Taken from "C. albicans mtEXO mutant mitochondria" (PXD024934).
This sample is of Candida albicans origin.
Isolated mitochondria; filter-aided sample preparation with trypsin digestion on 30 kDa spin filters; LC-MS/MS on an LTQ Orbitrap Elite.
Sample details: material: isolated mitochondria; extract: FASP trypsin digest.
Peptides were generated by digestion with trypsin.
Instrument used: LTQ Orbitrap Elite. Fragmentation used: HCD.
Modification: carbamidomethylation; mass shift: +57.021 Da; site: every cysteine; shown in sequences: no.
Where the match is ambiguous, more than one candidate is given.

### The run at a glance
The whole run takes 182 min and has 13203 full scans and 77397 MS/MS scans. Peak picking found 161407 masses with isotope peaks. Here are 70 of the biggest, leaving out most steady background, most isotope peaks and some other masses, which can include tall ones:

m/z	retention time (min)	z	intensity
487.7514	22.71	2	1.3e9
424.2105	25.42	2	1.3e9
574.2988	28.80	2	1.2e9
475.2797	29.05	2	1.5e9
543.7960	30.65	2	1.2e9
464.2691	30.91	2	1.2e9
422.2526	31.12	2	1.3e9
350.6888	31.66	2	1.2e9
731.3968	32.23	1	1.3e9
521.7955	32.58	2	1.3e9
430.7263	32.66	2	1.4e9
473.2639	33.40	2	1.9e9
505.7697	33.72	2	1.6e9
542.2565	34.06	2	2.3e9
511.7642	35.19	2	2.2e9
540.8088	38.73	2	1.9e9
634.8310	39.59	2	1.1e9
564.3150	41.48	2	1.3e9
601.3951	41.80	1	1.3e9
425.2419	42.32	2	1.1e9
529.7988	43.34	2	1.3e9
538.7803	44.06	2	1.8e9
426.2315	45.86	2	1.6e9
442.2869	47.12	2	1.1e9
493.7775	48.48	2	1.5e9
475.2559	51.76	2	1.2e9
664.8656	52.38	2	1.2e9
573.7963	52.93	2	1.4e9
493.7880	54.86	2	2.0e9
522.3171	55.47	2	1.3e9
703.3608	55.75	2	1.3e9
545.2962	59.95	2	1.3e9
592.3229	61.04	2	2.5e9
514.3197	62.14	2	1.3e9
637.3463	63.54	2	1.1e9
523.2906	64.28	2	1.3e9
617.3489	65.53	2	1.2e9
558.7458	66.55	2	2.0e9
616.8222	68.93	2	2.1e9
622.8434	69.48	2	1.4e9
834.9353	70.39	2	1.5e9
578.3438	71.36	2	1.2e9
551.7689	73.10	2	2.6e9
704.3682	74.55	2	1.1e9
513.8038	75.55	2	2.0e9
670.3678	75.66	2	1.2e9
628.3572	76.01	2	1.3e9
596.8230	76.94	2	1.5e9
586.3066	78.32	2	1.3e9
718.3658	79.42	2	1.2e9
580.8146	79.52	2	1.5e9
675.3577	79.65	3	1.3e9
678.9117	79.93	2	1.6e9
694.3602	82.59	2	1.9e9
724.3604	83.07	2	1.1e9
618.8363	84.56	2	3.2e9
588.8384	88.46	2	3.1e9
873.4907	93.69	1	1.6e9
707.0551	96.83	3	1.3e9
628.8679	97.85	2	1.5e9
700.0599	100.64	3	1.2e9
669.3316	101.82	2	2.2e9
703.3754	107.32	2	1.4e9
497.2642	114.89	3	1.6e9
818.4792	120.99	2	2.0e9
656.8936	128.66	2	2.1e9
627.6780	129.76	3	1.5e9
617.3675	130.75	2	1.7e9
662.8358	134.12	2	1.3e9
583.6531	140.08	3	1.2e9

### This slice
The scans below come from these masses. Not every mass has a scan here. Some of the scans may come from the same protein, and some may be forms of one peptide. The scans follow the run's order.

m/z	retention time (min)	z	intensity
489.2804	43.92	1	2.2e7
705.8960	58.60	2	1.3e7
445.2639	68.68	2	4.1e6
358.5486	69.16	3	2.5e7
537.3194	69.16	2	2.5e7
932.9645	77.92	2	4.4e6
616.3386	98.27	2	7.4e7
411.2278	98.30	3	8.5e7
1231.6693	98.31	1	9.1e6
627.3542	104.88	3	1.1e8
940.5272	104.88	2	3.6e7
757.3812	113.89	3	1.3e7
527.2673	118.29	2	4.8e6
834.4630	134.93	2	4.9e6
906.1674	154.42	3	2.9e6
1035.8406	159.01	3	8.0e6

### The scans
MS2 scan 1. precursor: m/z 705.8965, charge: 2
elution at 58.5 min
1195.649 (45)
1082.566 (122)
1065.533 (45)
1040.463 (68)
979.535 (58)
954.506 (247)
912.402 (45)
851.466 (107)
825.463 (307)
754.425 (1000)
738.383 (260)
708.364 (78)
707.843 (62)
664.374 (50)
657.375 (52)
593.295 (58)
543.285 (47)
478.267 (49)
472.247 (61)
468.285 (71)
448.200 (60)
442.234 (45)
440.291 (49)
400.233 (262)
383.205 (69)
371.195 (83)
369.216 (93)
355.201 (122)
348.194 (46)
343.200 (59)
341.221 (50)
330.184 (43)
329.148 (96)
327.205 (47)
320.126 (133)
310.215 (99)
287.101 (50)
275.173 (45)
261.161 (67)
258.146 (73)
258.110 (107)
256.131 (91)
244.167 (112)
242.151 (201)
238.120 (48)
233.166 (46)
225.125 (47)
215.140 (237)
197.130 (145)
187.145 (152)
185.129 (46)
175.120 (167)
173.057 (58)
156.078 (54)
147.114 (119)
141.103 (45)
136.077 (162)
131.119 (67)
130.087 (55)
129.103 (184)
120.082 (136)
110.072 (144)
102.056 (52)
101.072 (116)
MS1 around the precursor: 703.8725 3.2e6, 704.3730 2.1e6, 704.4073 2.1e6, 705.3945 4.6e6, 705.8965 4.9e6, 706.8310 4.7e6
Peak annotations: 175.120 is y1, 400.233 is y4, 657.375 is y7, 754.425 is y8, 825.463 is y9, 954.506 is y10, 1082.566 is y11, 1195.649 is y12, 215.140 is b2, 383.205 is y4-NH3, 1065.533 is y11-NH3, 197.130 is b2-H2O, 310.215 is b3-H2O, 187.145 is a2, 238.120 is int(PGT-H2O), 242.151 is int(LQ), 256.131 is int(PGT), 258.110 is int(QE), 258.146 is int(GTV), 329.148 is int(QEA), 343.200 is int(TLQ), 355.201 is int(PGTV), 369.216 is int(TVPA), 371.195 is int(LQE), 442.234 is int(LQEA), 101.072 is imm. Q, 102.056 is imm. E
Peptide call: ITLQEAPGTVPAGR picked at isotope +1, probability 99%

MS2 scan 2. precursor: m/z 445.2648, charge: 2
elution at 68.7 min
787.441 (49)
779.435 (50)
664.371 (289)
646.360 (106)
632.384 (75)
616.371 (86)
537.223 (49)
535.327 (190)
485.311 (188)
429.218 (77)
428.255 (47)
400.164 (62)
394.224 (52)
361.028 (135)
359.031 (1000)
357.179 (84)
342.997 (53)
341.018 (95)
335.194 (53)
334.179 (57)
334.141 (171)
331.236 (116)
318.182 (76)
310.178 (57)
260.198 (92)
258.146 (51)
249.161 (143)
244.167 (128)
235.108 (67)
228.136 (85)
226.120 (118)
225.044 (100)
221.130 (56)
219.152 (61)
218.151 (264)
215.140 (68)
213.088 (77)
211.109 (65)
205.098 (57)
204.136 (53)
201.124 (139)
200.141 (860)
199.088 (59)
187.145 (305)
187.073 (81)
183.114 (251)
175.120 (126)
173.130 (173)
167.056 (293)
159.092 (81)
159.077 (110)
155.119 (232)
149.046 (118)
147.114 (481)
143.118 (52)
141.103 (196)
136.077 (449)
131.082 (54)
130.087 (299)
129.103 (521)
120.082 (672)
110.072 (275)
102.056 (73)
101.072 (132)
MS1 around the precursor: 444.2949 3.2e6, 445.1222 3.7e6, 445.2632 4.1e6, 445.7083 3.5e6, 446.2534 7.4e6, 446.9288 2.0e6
Peak annotations: 147.114 is y1, 260.198 is y2, 485.311 is y4, 632.384 is y5, 159.077 is b2, 258.146 is b3, 129.103 is y1-H2O, 130.087 is y1-NH3, 131.082 is a2, 101.072 is imm. Q, 120.082 is imm. F
Peptide call: TGVFPQLK, probability 99%

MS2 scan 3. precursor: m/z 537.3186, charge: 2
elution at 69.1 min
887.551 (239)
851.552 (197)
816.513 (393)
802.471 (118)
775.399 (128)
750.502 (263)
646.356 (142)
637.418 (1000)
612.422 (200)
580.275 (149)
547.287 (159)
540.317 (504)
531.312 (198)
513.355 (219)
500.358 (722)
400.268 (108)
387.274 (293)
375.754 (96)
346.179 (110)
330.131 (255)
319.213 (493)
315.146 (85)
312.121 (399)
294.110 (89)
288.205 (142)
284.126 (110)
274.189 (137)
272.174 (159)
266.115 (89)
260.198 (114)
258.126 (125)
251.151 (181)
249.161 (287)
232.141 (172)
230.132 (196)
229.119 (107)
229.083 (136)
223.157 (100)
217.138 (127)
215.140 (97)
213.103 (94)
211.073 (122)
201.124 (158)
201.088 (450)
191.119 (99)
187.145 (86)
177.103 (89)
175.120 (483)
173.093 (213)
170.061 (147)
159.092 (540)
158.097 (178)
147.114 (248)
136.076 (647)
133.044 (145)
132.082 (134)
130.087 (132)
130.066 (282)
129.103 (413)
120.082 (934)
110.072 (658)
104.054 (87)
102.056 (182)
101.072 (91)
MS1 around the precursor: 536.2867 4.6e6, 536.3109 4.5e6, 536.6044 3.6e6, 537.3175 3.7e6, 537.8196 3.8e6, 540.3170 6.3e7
Peak annotations: 175.120 is y1, 272.174 is y2, 400.268 is y3, 513.355 is y4, 612.422 is y5, 816.513 is y7, 887.551 is y8, 258.126 is b2, 315.146 is b3, 802.471 is b7, 230.132 is a2, 120.082 is imm. F, 159.092 is imm. W
Peptide call: WAGFVIKPR, probability 99%

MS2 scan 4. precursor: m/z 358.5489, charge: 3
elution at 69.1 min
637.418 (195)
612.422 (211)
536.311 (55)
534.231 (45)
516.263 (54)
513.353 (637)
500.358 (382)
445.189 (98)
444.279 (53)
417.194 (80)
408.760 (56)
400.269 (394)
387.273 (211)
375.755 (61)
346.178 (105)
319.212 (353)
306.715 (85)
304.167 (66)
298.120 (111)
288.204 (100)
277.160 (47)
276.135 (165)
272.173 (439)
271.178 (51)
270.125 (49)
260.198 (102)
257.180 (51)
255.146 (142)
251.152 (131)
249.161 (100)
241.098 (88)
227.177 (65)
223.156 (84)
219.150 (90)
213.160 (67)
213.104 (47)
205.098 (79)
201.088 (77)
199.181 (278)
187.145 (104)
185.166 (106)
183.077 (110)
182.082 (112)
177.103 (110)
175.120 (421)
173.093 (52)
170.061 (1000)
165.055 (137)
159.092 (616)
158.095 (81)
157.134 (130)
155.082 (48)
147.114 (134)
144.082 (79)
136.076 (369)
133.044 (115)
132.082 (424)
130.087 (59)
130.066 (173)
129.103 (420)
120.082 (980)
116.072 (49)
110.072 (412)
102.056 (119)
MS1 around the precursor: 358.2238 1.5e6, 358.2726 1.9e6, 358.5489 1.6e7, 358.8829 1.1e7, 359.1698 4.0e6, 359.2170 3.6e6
Same neutral mass as scan 3, at another charge and at about the same time. The peaks in common include that scan's y1, y2, y3, y4 and y5.
Peak annotations: 175.120 is y1, 272.173 is y2, 400.269 is y3, 513.353 is y4, 257.180 is y4++, 612.422 is y5, 306.715 is y5++, 408.760 is y7++, 444.279 is y8++, 158.095 is y1-NH3, 255.146 is y2-NH3, 276.135 is int(AGF), 304.167 is int(GFV), 120.082 is imm. F, 159.092 is imm. W
Peptide call: WAGFVIKPR, probability 99%

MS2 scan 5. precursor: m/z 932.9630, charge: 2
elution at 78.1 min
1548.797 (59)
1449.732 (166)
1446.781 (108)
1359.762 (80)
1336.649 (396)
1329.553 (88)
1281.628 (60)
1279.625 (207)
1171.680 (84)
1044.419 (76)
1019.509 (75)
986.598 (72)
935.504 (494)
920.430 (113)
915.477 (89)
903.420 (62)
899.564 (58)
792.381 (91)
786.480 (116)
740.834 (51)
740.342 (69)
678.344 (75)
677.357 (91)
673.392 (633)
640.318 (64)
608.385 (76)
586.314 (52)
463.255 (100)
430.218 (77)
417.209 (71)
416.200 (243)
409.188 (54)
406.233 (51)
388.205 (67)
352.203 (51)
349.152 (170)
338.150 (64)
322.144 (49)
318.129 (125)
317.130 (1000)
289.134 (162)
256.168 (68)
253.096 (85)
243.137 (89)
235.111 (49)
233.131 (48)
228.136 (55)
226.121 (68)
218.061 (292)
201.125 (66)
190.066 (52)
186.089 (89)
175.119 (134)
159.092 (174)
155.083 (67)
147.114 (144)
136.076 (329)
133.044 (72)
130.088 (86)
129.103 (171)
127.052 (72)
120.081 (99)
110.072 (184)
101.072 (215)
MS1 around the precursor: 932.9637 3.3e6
Peak annotations: 147.114 is y1, 677.357 is y6, 792.381 is y7, 920.430 is y8, 1019.509 is y9, 1279.625 is y11, 640.318 is y11++, 1336.649 is y12, 1449.732 is y13, 1548.797 is y14, 218.061 is b2, 317.130 is b3, 416.200 is b4, 129.103 is y1-H2O, 130.088 is y1-NH3, 903.420 is y8-NH3, 133.044 is a1, 190.066 is a2, 289.134 is a3, 388.205 is a4, 155.083 is int(GP), 228.136 is int(VQ), 256.168 is int(GVV), 101.072 is imm. Q, 136.076 is imm. Y
Peptide call: CGVVLGPYVQDSNTEVK, probability 99%

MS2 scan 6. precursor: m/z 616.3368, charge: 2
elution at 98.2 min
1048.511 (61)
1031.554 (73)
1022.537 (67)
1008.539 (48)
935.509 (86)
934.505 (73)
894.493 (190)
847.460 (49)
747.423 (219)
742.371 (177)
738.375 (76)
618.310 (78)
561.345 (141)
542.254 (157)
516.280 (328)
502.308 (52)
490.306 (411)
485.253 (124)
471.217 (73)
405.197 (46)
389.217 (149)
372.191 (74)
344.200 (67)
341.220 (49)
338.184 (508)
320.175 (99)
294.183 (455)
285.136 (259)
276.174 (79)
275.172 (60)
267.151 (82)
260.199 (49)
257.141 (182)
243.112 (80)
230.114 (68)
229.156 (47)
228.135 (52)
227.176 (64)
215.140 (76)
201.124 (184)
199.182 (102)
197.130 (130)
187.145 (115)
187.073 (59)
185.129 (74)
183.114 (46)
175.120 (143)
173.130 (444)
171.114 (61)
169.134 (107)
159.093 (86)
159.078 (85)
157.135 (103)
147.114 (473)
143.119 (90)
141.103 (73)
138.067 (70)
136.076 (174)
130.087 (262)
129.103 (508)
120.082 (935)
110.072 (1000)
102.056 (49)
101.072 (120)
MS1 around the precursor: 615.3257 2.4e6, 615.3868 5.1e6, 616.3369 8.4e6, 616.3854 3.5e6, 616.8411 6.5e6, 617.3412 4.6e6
Peak annotations: 147.114 is y1, 294.183 is y2, 490.306 is y4, 561.345 is y5, 747.423 is y6, 894.493 is y7, 1031.554 is y8, 516.280 is y8++, 201.124 is b2, 338.184 is b3, 485.253 is b4, 742.371 is b6, 129.103 is y1-H2O, 130.087 is y1-NH3, 276.174 is y2-H2O, 183.114 is b2-H2O, 320.175 is b3-H2O, 173.130 is a2, 169.134 is int(PV-CO), 197.130 is int(PV), 257.141 is int(HF-CO), 285.136 is int(HF), 344.200 is int(PVF), 405.197 is int(FWA), 471.217 is int(HFW), 542.254 is int(HFWA), 110.072 is imm. H, 120.082 is imm. F, 159.093 is imm. W
Peptide call: TVHFWAPVFK, probability 99%

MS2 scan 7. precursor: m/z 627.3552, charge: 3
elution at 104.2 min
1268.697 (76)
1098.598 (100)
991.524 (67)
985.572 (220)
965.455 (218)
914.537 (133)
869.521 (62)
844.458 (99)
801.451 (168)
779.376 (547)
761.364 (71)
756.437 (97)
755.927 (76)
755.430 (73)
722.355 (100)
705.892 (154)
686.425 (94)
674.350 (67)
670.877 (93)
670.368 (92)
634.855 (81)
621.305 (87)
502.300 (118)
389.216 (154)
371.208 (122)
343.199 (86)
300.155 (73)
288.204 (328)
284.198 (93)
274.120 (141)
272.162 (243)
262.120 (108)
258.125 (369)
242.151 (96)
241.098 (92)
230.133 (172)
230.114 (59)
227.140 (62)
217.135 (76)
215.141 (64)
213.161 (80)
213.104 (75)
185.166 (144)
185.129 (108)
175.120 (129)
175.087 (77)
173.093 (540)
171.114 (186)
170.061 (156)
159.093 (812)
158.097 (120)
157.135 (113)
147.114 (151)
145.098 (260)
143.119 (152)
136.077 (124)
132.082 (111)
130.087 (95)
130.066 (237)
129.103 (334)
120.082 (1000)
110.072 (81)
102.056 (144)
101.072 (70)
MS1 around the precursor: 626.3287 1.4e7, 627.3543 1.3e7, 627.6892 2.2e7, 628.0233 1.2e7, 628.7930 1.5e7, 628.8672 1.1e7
Peak annotations: 147.114 is y1, 756.437 is y6, 869.521 is y7, 1098.598 is y9, 1268.697 is y11, 634.855 is y11++, 670.368 is y12++, 705.892 is y13++, 755.430 is y14++, 258.125 is b2, 371.208 is b3, 129.103 is y1-H2O, 130.087 is y1-NH3, 130.066 is y2-NH3++, 230.133 is a2, 242.151 is int(VAA), 284.198 is int(ALV), 101.072 is imm. Q, 102.056 is imm. E, 159.093 is imm. W, 755.927 is y14++ 13C
Peptide call: WALVAAGLNDIQRPVEK, probability 99%

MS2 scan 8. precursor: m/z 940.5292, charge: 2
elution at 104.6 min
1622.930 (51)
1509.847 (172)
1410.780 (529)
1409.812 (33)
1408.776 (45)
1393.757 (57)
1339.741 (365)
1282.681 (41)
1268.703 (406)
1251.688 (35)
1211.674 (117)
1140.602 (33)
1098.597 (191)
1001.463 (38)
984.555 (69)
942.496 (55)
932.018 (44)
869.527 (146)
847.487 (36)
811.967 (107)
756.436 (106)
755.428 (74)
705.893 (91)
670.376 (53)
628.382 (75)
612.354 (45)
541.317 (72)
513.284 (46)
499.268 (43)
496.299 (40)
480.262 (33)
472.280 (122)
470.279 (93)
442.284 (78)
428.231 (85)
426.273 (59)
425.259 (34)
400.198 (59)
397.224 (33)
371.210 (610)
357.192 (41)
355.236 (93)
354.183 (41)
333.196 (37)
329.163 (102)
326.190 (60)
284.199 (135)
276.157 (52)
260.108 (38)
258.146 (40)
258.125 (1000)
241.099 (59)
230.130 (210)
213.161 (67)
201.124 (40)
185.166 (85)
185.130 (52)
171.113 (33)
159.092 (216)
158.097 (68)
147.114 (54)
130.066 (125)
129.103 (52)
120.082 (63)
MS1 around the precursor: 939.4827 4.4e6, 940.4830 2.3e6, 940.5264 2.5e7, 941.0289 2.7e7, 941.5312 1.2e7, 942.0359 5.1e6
Same neutral mass as scan 7, in a different charge state and at about the same time. The peaks in common include scan 7's y1, y6, y7, y9, y11, y12++, y13++ and y14++.
Peak annotations: 147.114 is y1, 276.157 is y2, 472.280 is y4, 628.382 is y5, 756.436 is y6, 869.527 is y7, 984.555 is y8, 1098.597 is y9, 1211.674 is y10, 1268.703 is y11, 1339.741 is y12, 670.376 is y12++, 1410.780 is y13, 705.893 is y13++, 1509.847 is y14, 755.428 is y14++, 1622.930 is y15, 811.967 is y15++, 847.487 is y16++, 258.125 is b2, 371.210 is b3, 470.279 is b4, 541.317 is b5, 612.354 is b6, 1408.776 is b13, 129.103 is y1-H2O, 258.146 is y2-H2O, 1251.688 is y11-NH3, 1393.757 is y13-NH3, 230.130 is a2, 442.284 is a4, 932.018 is precursor-NH3++, 171.113 is int(VA), 185.130 is int(AL), 185.166 is int(LV-CO), 213.161 is int(LV), 284.199 is int(ALV), 355.236 is int(ALVA), 513.284 is int(DIQR), 159.092 is imm. W
Peptide call: WALVAAGLNDIQRPVEK, probability 99%

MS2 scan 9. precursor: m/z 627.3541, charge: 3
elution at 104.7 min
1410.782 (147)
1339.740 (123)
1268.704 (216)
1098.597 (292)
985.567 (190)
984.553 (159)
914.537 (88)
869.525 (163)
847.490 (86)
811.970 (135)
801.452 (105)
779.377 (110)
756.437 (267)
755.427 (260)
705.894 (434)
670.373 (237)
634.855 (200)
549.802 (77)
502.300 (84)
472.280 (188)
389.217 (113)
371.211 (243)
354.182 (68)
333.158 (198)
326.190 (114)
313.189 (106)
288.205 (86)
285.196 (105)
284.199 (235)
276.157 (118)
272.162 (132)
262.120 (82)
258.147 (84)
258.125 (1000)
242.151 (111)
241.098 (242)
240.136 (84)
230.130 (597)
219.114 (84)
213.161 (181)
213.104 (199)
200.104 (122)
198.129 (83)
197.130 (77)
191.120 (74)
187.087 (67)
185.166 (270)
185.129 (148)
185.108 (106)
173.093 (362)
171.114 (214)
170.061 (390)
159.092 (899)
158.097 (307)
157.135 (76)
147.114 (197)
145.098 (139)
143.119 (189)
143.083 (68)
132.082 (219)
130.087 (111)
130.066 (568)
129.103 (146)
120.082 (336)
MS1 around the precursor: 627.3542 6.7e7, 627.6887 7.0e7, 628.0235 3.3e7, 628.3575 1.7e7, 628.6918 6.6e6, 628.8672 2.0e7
Same precursor as scan 7. Recurring here: that scan's y6, y7, y9, y11, y11++, y12++, y13++ and y14++.
Peak annotations: 147.114 is y1, 276.157 is y2, 472.280 is y4, 756.437 is y6, 869.525 is y7, 984.553 is y8, 1098.597 is y9, 549.802 is y9++, 1268.704 is y11, 634.855 is y11++, 1339.740 is y12, 670.373 is y12++, 1410.782 is y13, 705.894 is y13++, 755.427 is y14++, 811.970 is y15++, 847.490 is y16++, 258.125 is b2, 371.211 is b3, 129.103 is y1-H2O, 130.087 is y1-NH3, 258.147 is y2-H2O, 230.130 is a2, 143.083 is int(AA), 143.119 is int(VA-CO), 157.135 is int(AL-CO), 171.114 is int(VA), 185.129 is int(AL), 185.166 is int(LV-CO), 197.130 is int(PV), 200.104 is int(AAG), 213.161 is int(LV), 242.151 is int(IQ), 284.199 is int(ALV), 313.189 is int(AAGL), 159.092 is imm. W
Peptide call: WALVAAGLNDIQRPVEK, probability 99%

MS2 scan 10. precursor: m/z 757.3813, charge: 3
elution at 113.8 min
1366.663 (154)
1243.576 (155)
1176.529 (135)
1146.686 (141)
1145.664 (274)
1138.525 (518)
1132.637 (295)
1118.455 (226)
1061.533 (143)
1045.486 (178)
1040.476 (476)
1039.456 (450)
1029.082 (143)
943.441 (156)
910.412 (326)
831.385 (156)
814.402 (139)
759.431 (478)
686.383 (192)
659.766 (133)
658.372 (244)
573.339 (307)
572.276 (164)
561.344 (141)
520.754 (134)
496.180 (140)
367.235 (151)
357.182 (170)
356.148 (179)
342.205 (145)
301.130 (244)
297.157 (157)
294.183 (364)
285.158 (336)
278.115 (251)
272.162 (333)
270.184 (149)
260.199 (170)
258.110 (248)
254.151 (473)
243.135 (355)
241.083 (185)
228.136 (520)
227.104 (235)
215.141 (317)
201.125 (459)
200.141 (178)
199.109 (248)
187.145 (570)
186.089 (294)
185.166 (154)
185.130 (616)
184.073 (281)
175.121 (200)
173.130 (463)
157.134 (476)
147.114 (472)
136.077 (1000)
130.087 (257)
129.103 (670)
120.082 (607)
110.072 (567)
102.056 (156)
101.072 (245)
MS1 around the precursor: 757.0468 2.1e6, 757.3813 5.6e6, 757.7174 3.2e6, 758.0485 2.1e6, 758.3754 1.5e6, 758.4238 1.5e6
Peak annotations: 147.114 is y1, 215.141 is b2, 272.162 is b3, 814.402 is b8, 1061.533 is b20++, 129.103 is y1-H2O, 130.087 is y1-NH3, 254.151 is b3-H2O, 187.145 is a2, 102.056 is imm. E, 136.077 is imm. Y
Peptide call: TLGEVNAESLEVSYKDLADSK picked at isotope +2, probability 30% or TLGEVN(deam)AESLEVSYKDLADSK picked at isotope +1, probability 15%
Either deamidation, or the instrument picked a heavier isotope.

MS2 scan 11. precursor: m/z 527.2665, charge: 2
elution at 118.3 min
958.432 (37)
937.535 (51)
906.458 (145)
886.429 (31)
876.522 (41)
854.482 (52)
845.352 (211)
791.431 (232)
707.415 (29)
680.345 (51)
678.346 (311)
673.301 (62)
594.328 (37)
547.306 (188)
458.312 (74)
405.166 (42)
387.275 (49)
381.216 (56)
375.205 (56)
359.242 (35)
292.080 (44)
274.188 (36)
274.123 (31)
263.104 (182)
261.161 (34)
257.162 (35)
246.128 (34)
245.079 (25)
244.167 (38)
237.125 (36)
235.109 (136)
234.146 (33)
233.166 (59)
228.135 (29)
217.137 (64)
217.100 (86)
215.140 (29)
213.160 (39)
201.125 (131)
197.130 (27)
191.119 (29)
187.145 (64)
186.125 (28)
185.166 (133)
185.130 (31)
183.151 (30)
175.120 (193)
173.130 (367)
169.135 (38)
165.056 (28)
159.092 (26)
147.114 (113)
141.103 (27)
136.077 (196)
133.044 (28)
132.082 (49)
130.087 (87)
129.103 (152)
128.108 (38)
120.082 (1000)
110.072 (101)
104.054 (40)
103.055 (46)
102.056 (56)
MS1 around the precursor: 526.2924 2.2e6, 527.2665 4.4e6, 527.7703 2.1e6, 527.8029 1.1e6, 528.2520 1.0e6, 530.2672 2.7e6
Peak annotations: 175.120 is y1, 274.188 is y2, 387.275 is y3, 547.306 is y4, 678.346 is y5, 791.431 is y6, 906.458 is y7, 263.104 is b2, 257.162 is y2-NH3, 235.109 is a2, 185.166 is int(IV-CO), 213.160 is int(IV), 246.128 is int(CI-CO), 274.123 is int(CI), 292.080 is int(MC), 405.166 is int(IMC), 104.054 is imm. M, 120.082 is imm. F, 133.044 is imm. C(cam)
Peptide call: FDIMCIVR, probability 99%

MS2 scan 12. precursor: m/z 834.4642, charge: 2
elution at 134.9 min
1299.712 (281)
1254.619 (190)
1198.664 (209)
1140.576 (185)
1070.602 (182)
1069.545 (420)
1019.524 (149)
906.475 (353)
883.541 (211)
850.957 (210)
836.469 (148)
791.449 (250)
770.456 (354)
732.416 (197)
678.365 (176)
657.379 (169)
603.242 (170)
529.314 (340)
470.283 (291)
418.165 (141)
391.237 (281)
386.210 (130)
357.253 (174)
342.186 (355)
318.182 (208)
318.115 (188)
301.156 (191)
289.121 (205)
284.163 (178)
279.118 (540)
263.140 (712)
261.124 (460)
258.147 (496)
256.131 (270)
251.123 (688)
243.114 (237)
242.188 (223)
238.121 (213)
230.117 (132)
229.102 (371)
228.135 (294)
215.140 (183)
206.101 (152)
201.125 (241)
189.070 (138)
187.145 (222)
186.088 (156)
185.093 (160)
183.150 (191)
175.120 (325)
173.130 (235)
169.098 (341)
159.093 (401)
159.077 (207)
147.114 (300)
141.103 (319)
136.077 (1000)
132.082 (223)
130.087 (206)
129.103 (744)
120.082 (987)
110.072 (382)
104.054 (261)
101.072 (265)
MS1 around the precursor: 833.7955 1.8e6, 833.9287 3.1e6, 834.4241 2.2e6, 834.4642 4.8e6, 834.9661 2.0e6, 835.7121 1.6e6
Peak annotations: 175.120 is y1, 529.314 is y5, 770.456 is y7, 883.541 is y8, 1198.664 is y10, 1299.712 is y11, 169.098 is b2, 256.131 is b3, 238.121 is b3-H2O, 141.103 is a2, 228.135 is a3, 101.072 is imm. Q, 159.093 is imm. W
Peptide call: APSITEWILQPAVSR, probability 99%

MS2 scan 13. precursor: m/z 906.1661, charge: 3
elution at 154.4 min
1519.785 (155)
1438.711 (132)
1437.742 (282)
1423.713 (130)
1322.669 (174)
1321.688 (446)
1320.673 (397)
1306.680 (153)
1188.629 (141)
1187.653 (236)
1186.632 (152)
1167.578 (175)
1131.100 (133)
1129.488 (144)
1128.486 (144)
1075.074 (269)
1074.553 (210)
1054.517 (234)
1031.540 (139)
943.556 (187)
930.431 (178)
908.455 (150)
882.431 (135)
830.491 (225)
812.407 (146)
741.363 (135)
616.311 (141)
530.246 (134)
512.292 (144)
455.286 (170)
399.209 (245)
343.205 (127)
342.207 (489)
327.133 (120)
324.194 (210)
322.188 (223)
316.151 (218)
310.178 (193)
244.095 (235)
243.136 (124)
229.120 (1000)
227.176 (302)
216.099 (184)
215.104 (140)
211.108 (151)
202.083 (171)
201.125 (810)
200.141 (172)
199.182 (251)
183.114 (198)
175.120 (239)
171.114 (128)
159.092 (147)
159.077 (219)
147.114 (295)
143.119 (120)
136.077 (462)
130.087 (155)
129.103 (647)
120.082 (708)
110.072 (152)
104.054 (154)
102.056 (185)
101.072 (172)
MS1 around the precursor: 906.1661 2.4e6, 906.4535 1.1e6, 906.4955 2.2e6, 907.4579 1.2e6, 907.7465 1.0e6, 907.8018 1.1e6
Peak annotations: 147.114 is y1, 310.178 is y2, 1320.673 is y12, 1519.785 is y14, 1074.553 is y20++, 1131.100 is y21++, 1187.653 is y22++, 229.120 is b2, 342.207 is b3, 455.286 is b4, 129.103 is y1-H2O, 130.087 is y1-NH3, 908.455 is y17-NH3++, 211.108 is b2-H2O, 324.194 is b3-H2O, 102.056 is a1, 201.125 is a2, 316.151 is int(LSD), 136.077 is imm. Y, 1321.688 is y12 13C
Peptide call: EVILLSDLVDVAKPGEDIEVTGIYK picked at isotope +1, probability 90%

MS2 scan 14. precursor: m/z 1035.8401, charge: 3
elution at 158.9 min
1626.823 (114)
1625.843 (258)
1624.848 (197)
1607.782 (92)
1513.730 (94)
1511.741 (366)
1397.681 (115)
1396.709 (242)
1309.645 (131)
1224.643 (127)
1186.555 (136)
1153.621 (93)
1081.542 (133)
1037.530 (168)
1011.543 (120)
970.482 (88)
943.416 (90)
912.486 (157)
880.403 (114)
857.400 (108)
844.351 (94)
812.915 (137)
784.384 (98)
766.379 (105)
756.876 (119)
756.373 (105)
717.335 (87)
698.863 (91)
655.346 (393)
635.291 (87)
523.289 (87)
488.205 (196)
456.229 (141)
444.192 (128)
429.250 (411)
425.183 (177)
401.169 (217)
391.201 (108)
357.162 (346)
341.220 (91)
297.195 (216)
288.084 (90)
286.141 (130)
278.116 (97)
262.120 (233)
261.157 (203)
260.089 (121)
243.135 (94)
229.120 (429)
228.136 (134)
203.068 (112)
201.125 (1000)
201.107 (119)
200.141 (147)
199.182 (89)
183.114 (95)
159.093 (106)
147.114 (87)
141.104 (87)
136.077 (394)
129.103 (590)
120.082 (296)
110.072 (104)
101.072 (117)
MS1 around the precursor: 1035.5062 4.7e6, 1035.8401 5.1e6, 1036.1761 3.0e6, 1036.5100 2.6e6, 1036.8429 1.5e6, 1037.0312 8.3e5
Peak annotations: 261.157 is y2, 429.250 is y4, 655.346 is y6, 784.384 is y7, 912.486 is y8, 1011.543 is y9, 1153.621 is y11, 1224.643 is y12, 1396.709 is y14, 698.863 is y14++, 1511.741 is y15, 756.373 is y15++, 1624.848 is y16, 812.915 is y16++, 1081.542 is y20++, 229.120 is b2, 286.141 is b3, 401.169 is b4, 488.205 is b5, 844.351 is b8, 943.416 is b9, 766.379 is y7-H2O, 1607.782 is y16-NH3, 201.125 is a2, 200.141 is int(AK), 203.068 is int(DS), 228.136 is int(QV), 260.089 is int(GDS), 262.120 is int(FN), 278.116 is int(NY), 288.084 is int(N(deam)GD), 297.195 is int(PAK), 357.162 is int(PMQ), 391.201 is int(NYI), 425.183 is int(FNY), 444.192 is int(SPMQ), 456.229 is int(PMQV), 523.289 is int(PEPAK), 101.072 is imm. Q, 120.082 is imm. F, 136.077 is imm. Y, 756.876 is y15++ 13C, 1625.843 is y16 13C
Peptide call: DLGDSPMQVFNYILN(deam)GDAAAVKEPEPAKN picked at isotope +1, probability 90%

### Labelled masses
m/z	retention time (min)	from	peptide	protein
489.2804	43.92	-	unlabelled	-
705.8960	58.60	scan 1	ITLQEAPGTVPAGR picked at isotope +1	MCM2
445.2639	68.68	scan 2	TGVFPQLK	MCM2
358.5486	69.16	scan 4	WAGFVIKPR	Mitochondrial pyruvate carrier (Q5A328)
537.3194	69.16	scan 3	WAGFVIKPR	Mitochondrial pyruvate carrier (Q5A328)
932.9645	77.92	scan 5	CGVVLGPYVQDSNTEVK	MCM2
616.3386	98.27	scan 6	TVHFWAPVFK	Mitochondrial pyruvate carrier (Q5A328)
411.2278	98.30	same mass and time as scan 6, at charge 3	TVHFWAPVFK	Mitochondrial pyruvate carrier (Q5A328)
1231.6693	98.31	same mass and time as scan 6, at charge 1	TVHFWAPVFK	Mitochondrial pyruvate carrier (Q5A328)
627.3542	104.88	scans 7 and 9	WALVAAGLNDIQRPVEK	Mitochondrial pyruvate carrier (Q5A328)
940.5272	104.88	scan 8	WALVAAGLNDIQRPVEK	Mitochondrial pyruvate carrier (Q5A328)
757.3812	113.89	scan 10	TLGEVNAESLEVSYKDLADSK picked at isotope +2 (only a guess)	MCM2, if the peptide is right
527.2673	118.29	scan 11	FDIMCIVR	MCM2
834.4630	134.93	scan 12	APSITEWILQPAVSR	MCM2
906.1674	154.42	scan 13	EVILLSDLVDVAKPGEDIEVTGIYK picked at isotope +1	MCM2
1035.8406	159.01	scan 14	DLGDSPMQVFNYILN(deam)GDAAAVKEPEPAKN picked at isotope +1	Mitochondrial pyruvate carrier (Q5A328)

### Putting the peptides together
- Scans 1, 2, 5, 11, 12 and 13: 6 peptides of DNA replication licensing factor MCM2 (MCM2, Q5A034). These scans cover residues 223-237, 360-367, 376-392, 420-433, 439-463 and 707-714 of its 903 residues. Scan 10 may belong here too.
- Scans 3, 4, 6, 7, 8, 9 and 14: 4 peptides of Mitochondrial pyruvate carrier (CAALFM_CR08610WA, Q5A328). These scans cover residues 23-49, 68-76 and 104-132 of its 132 residues.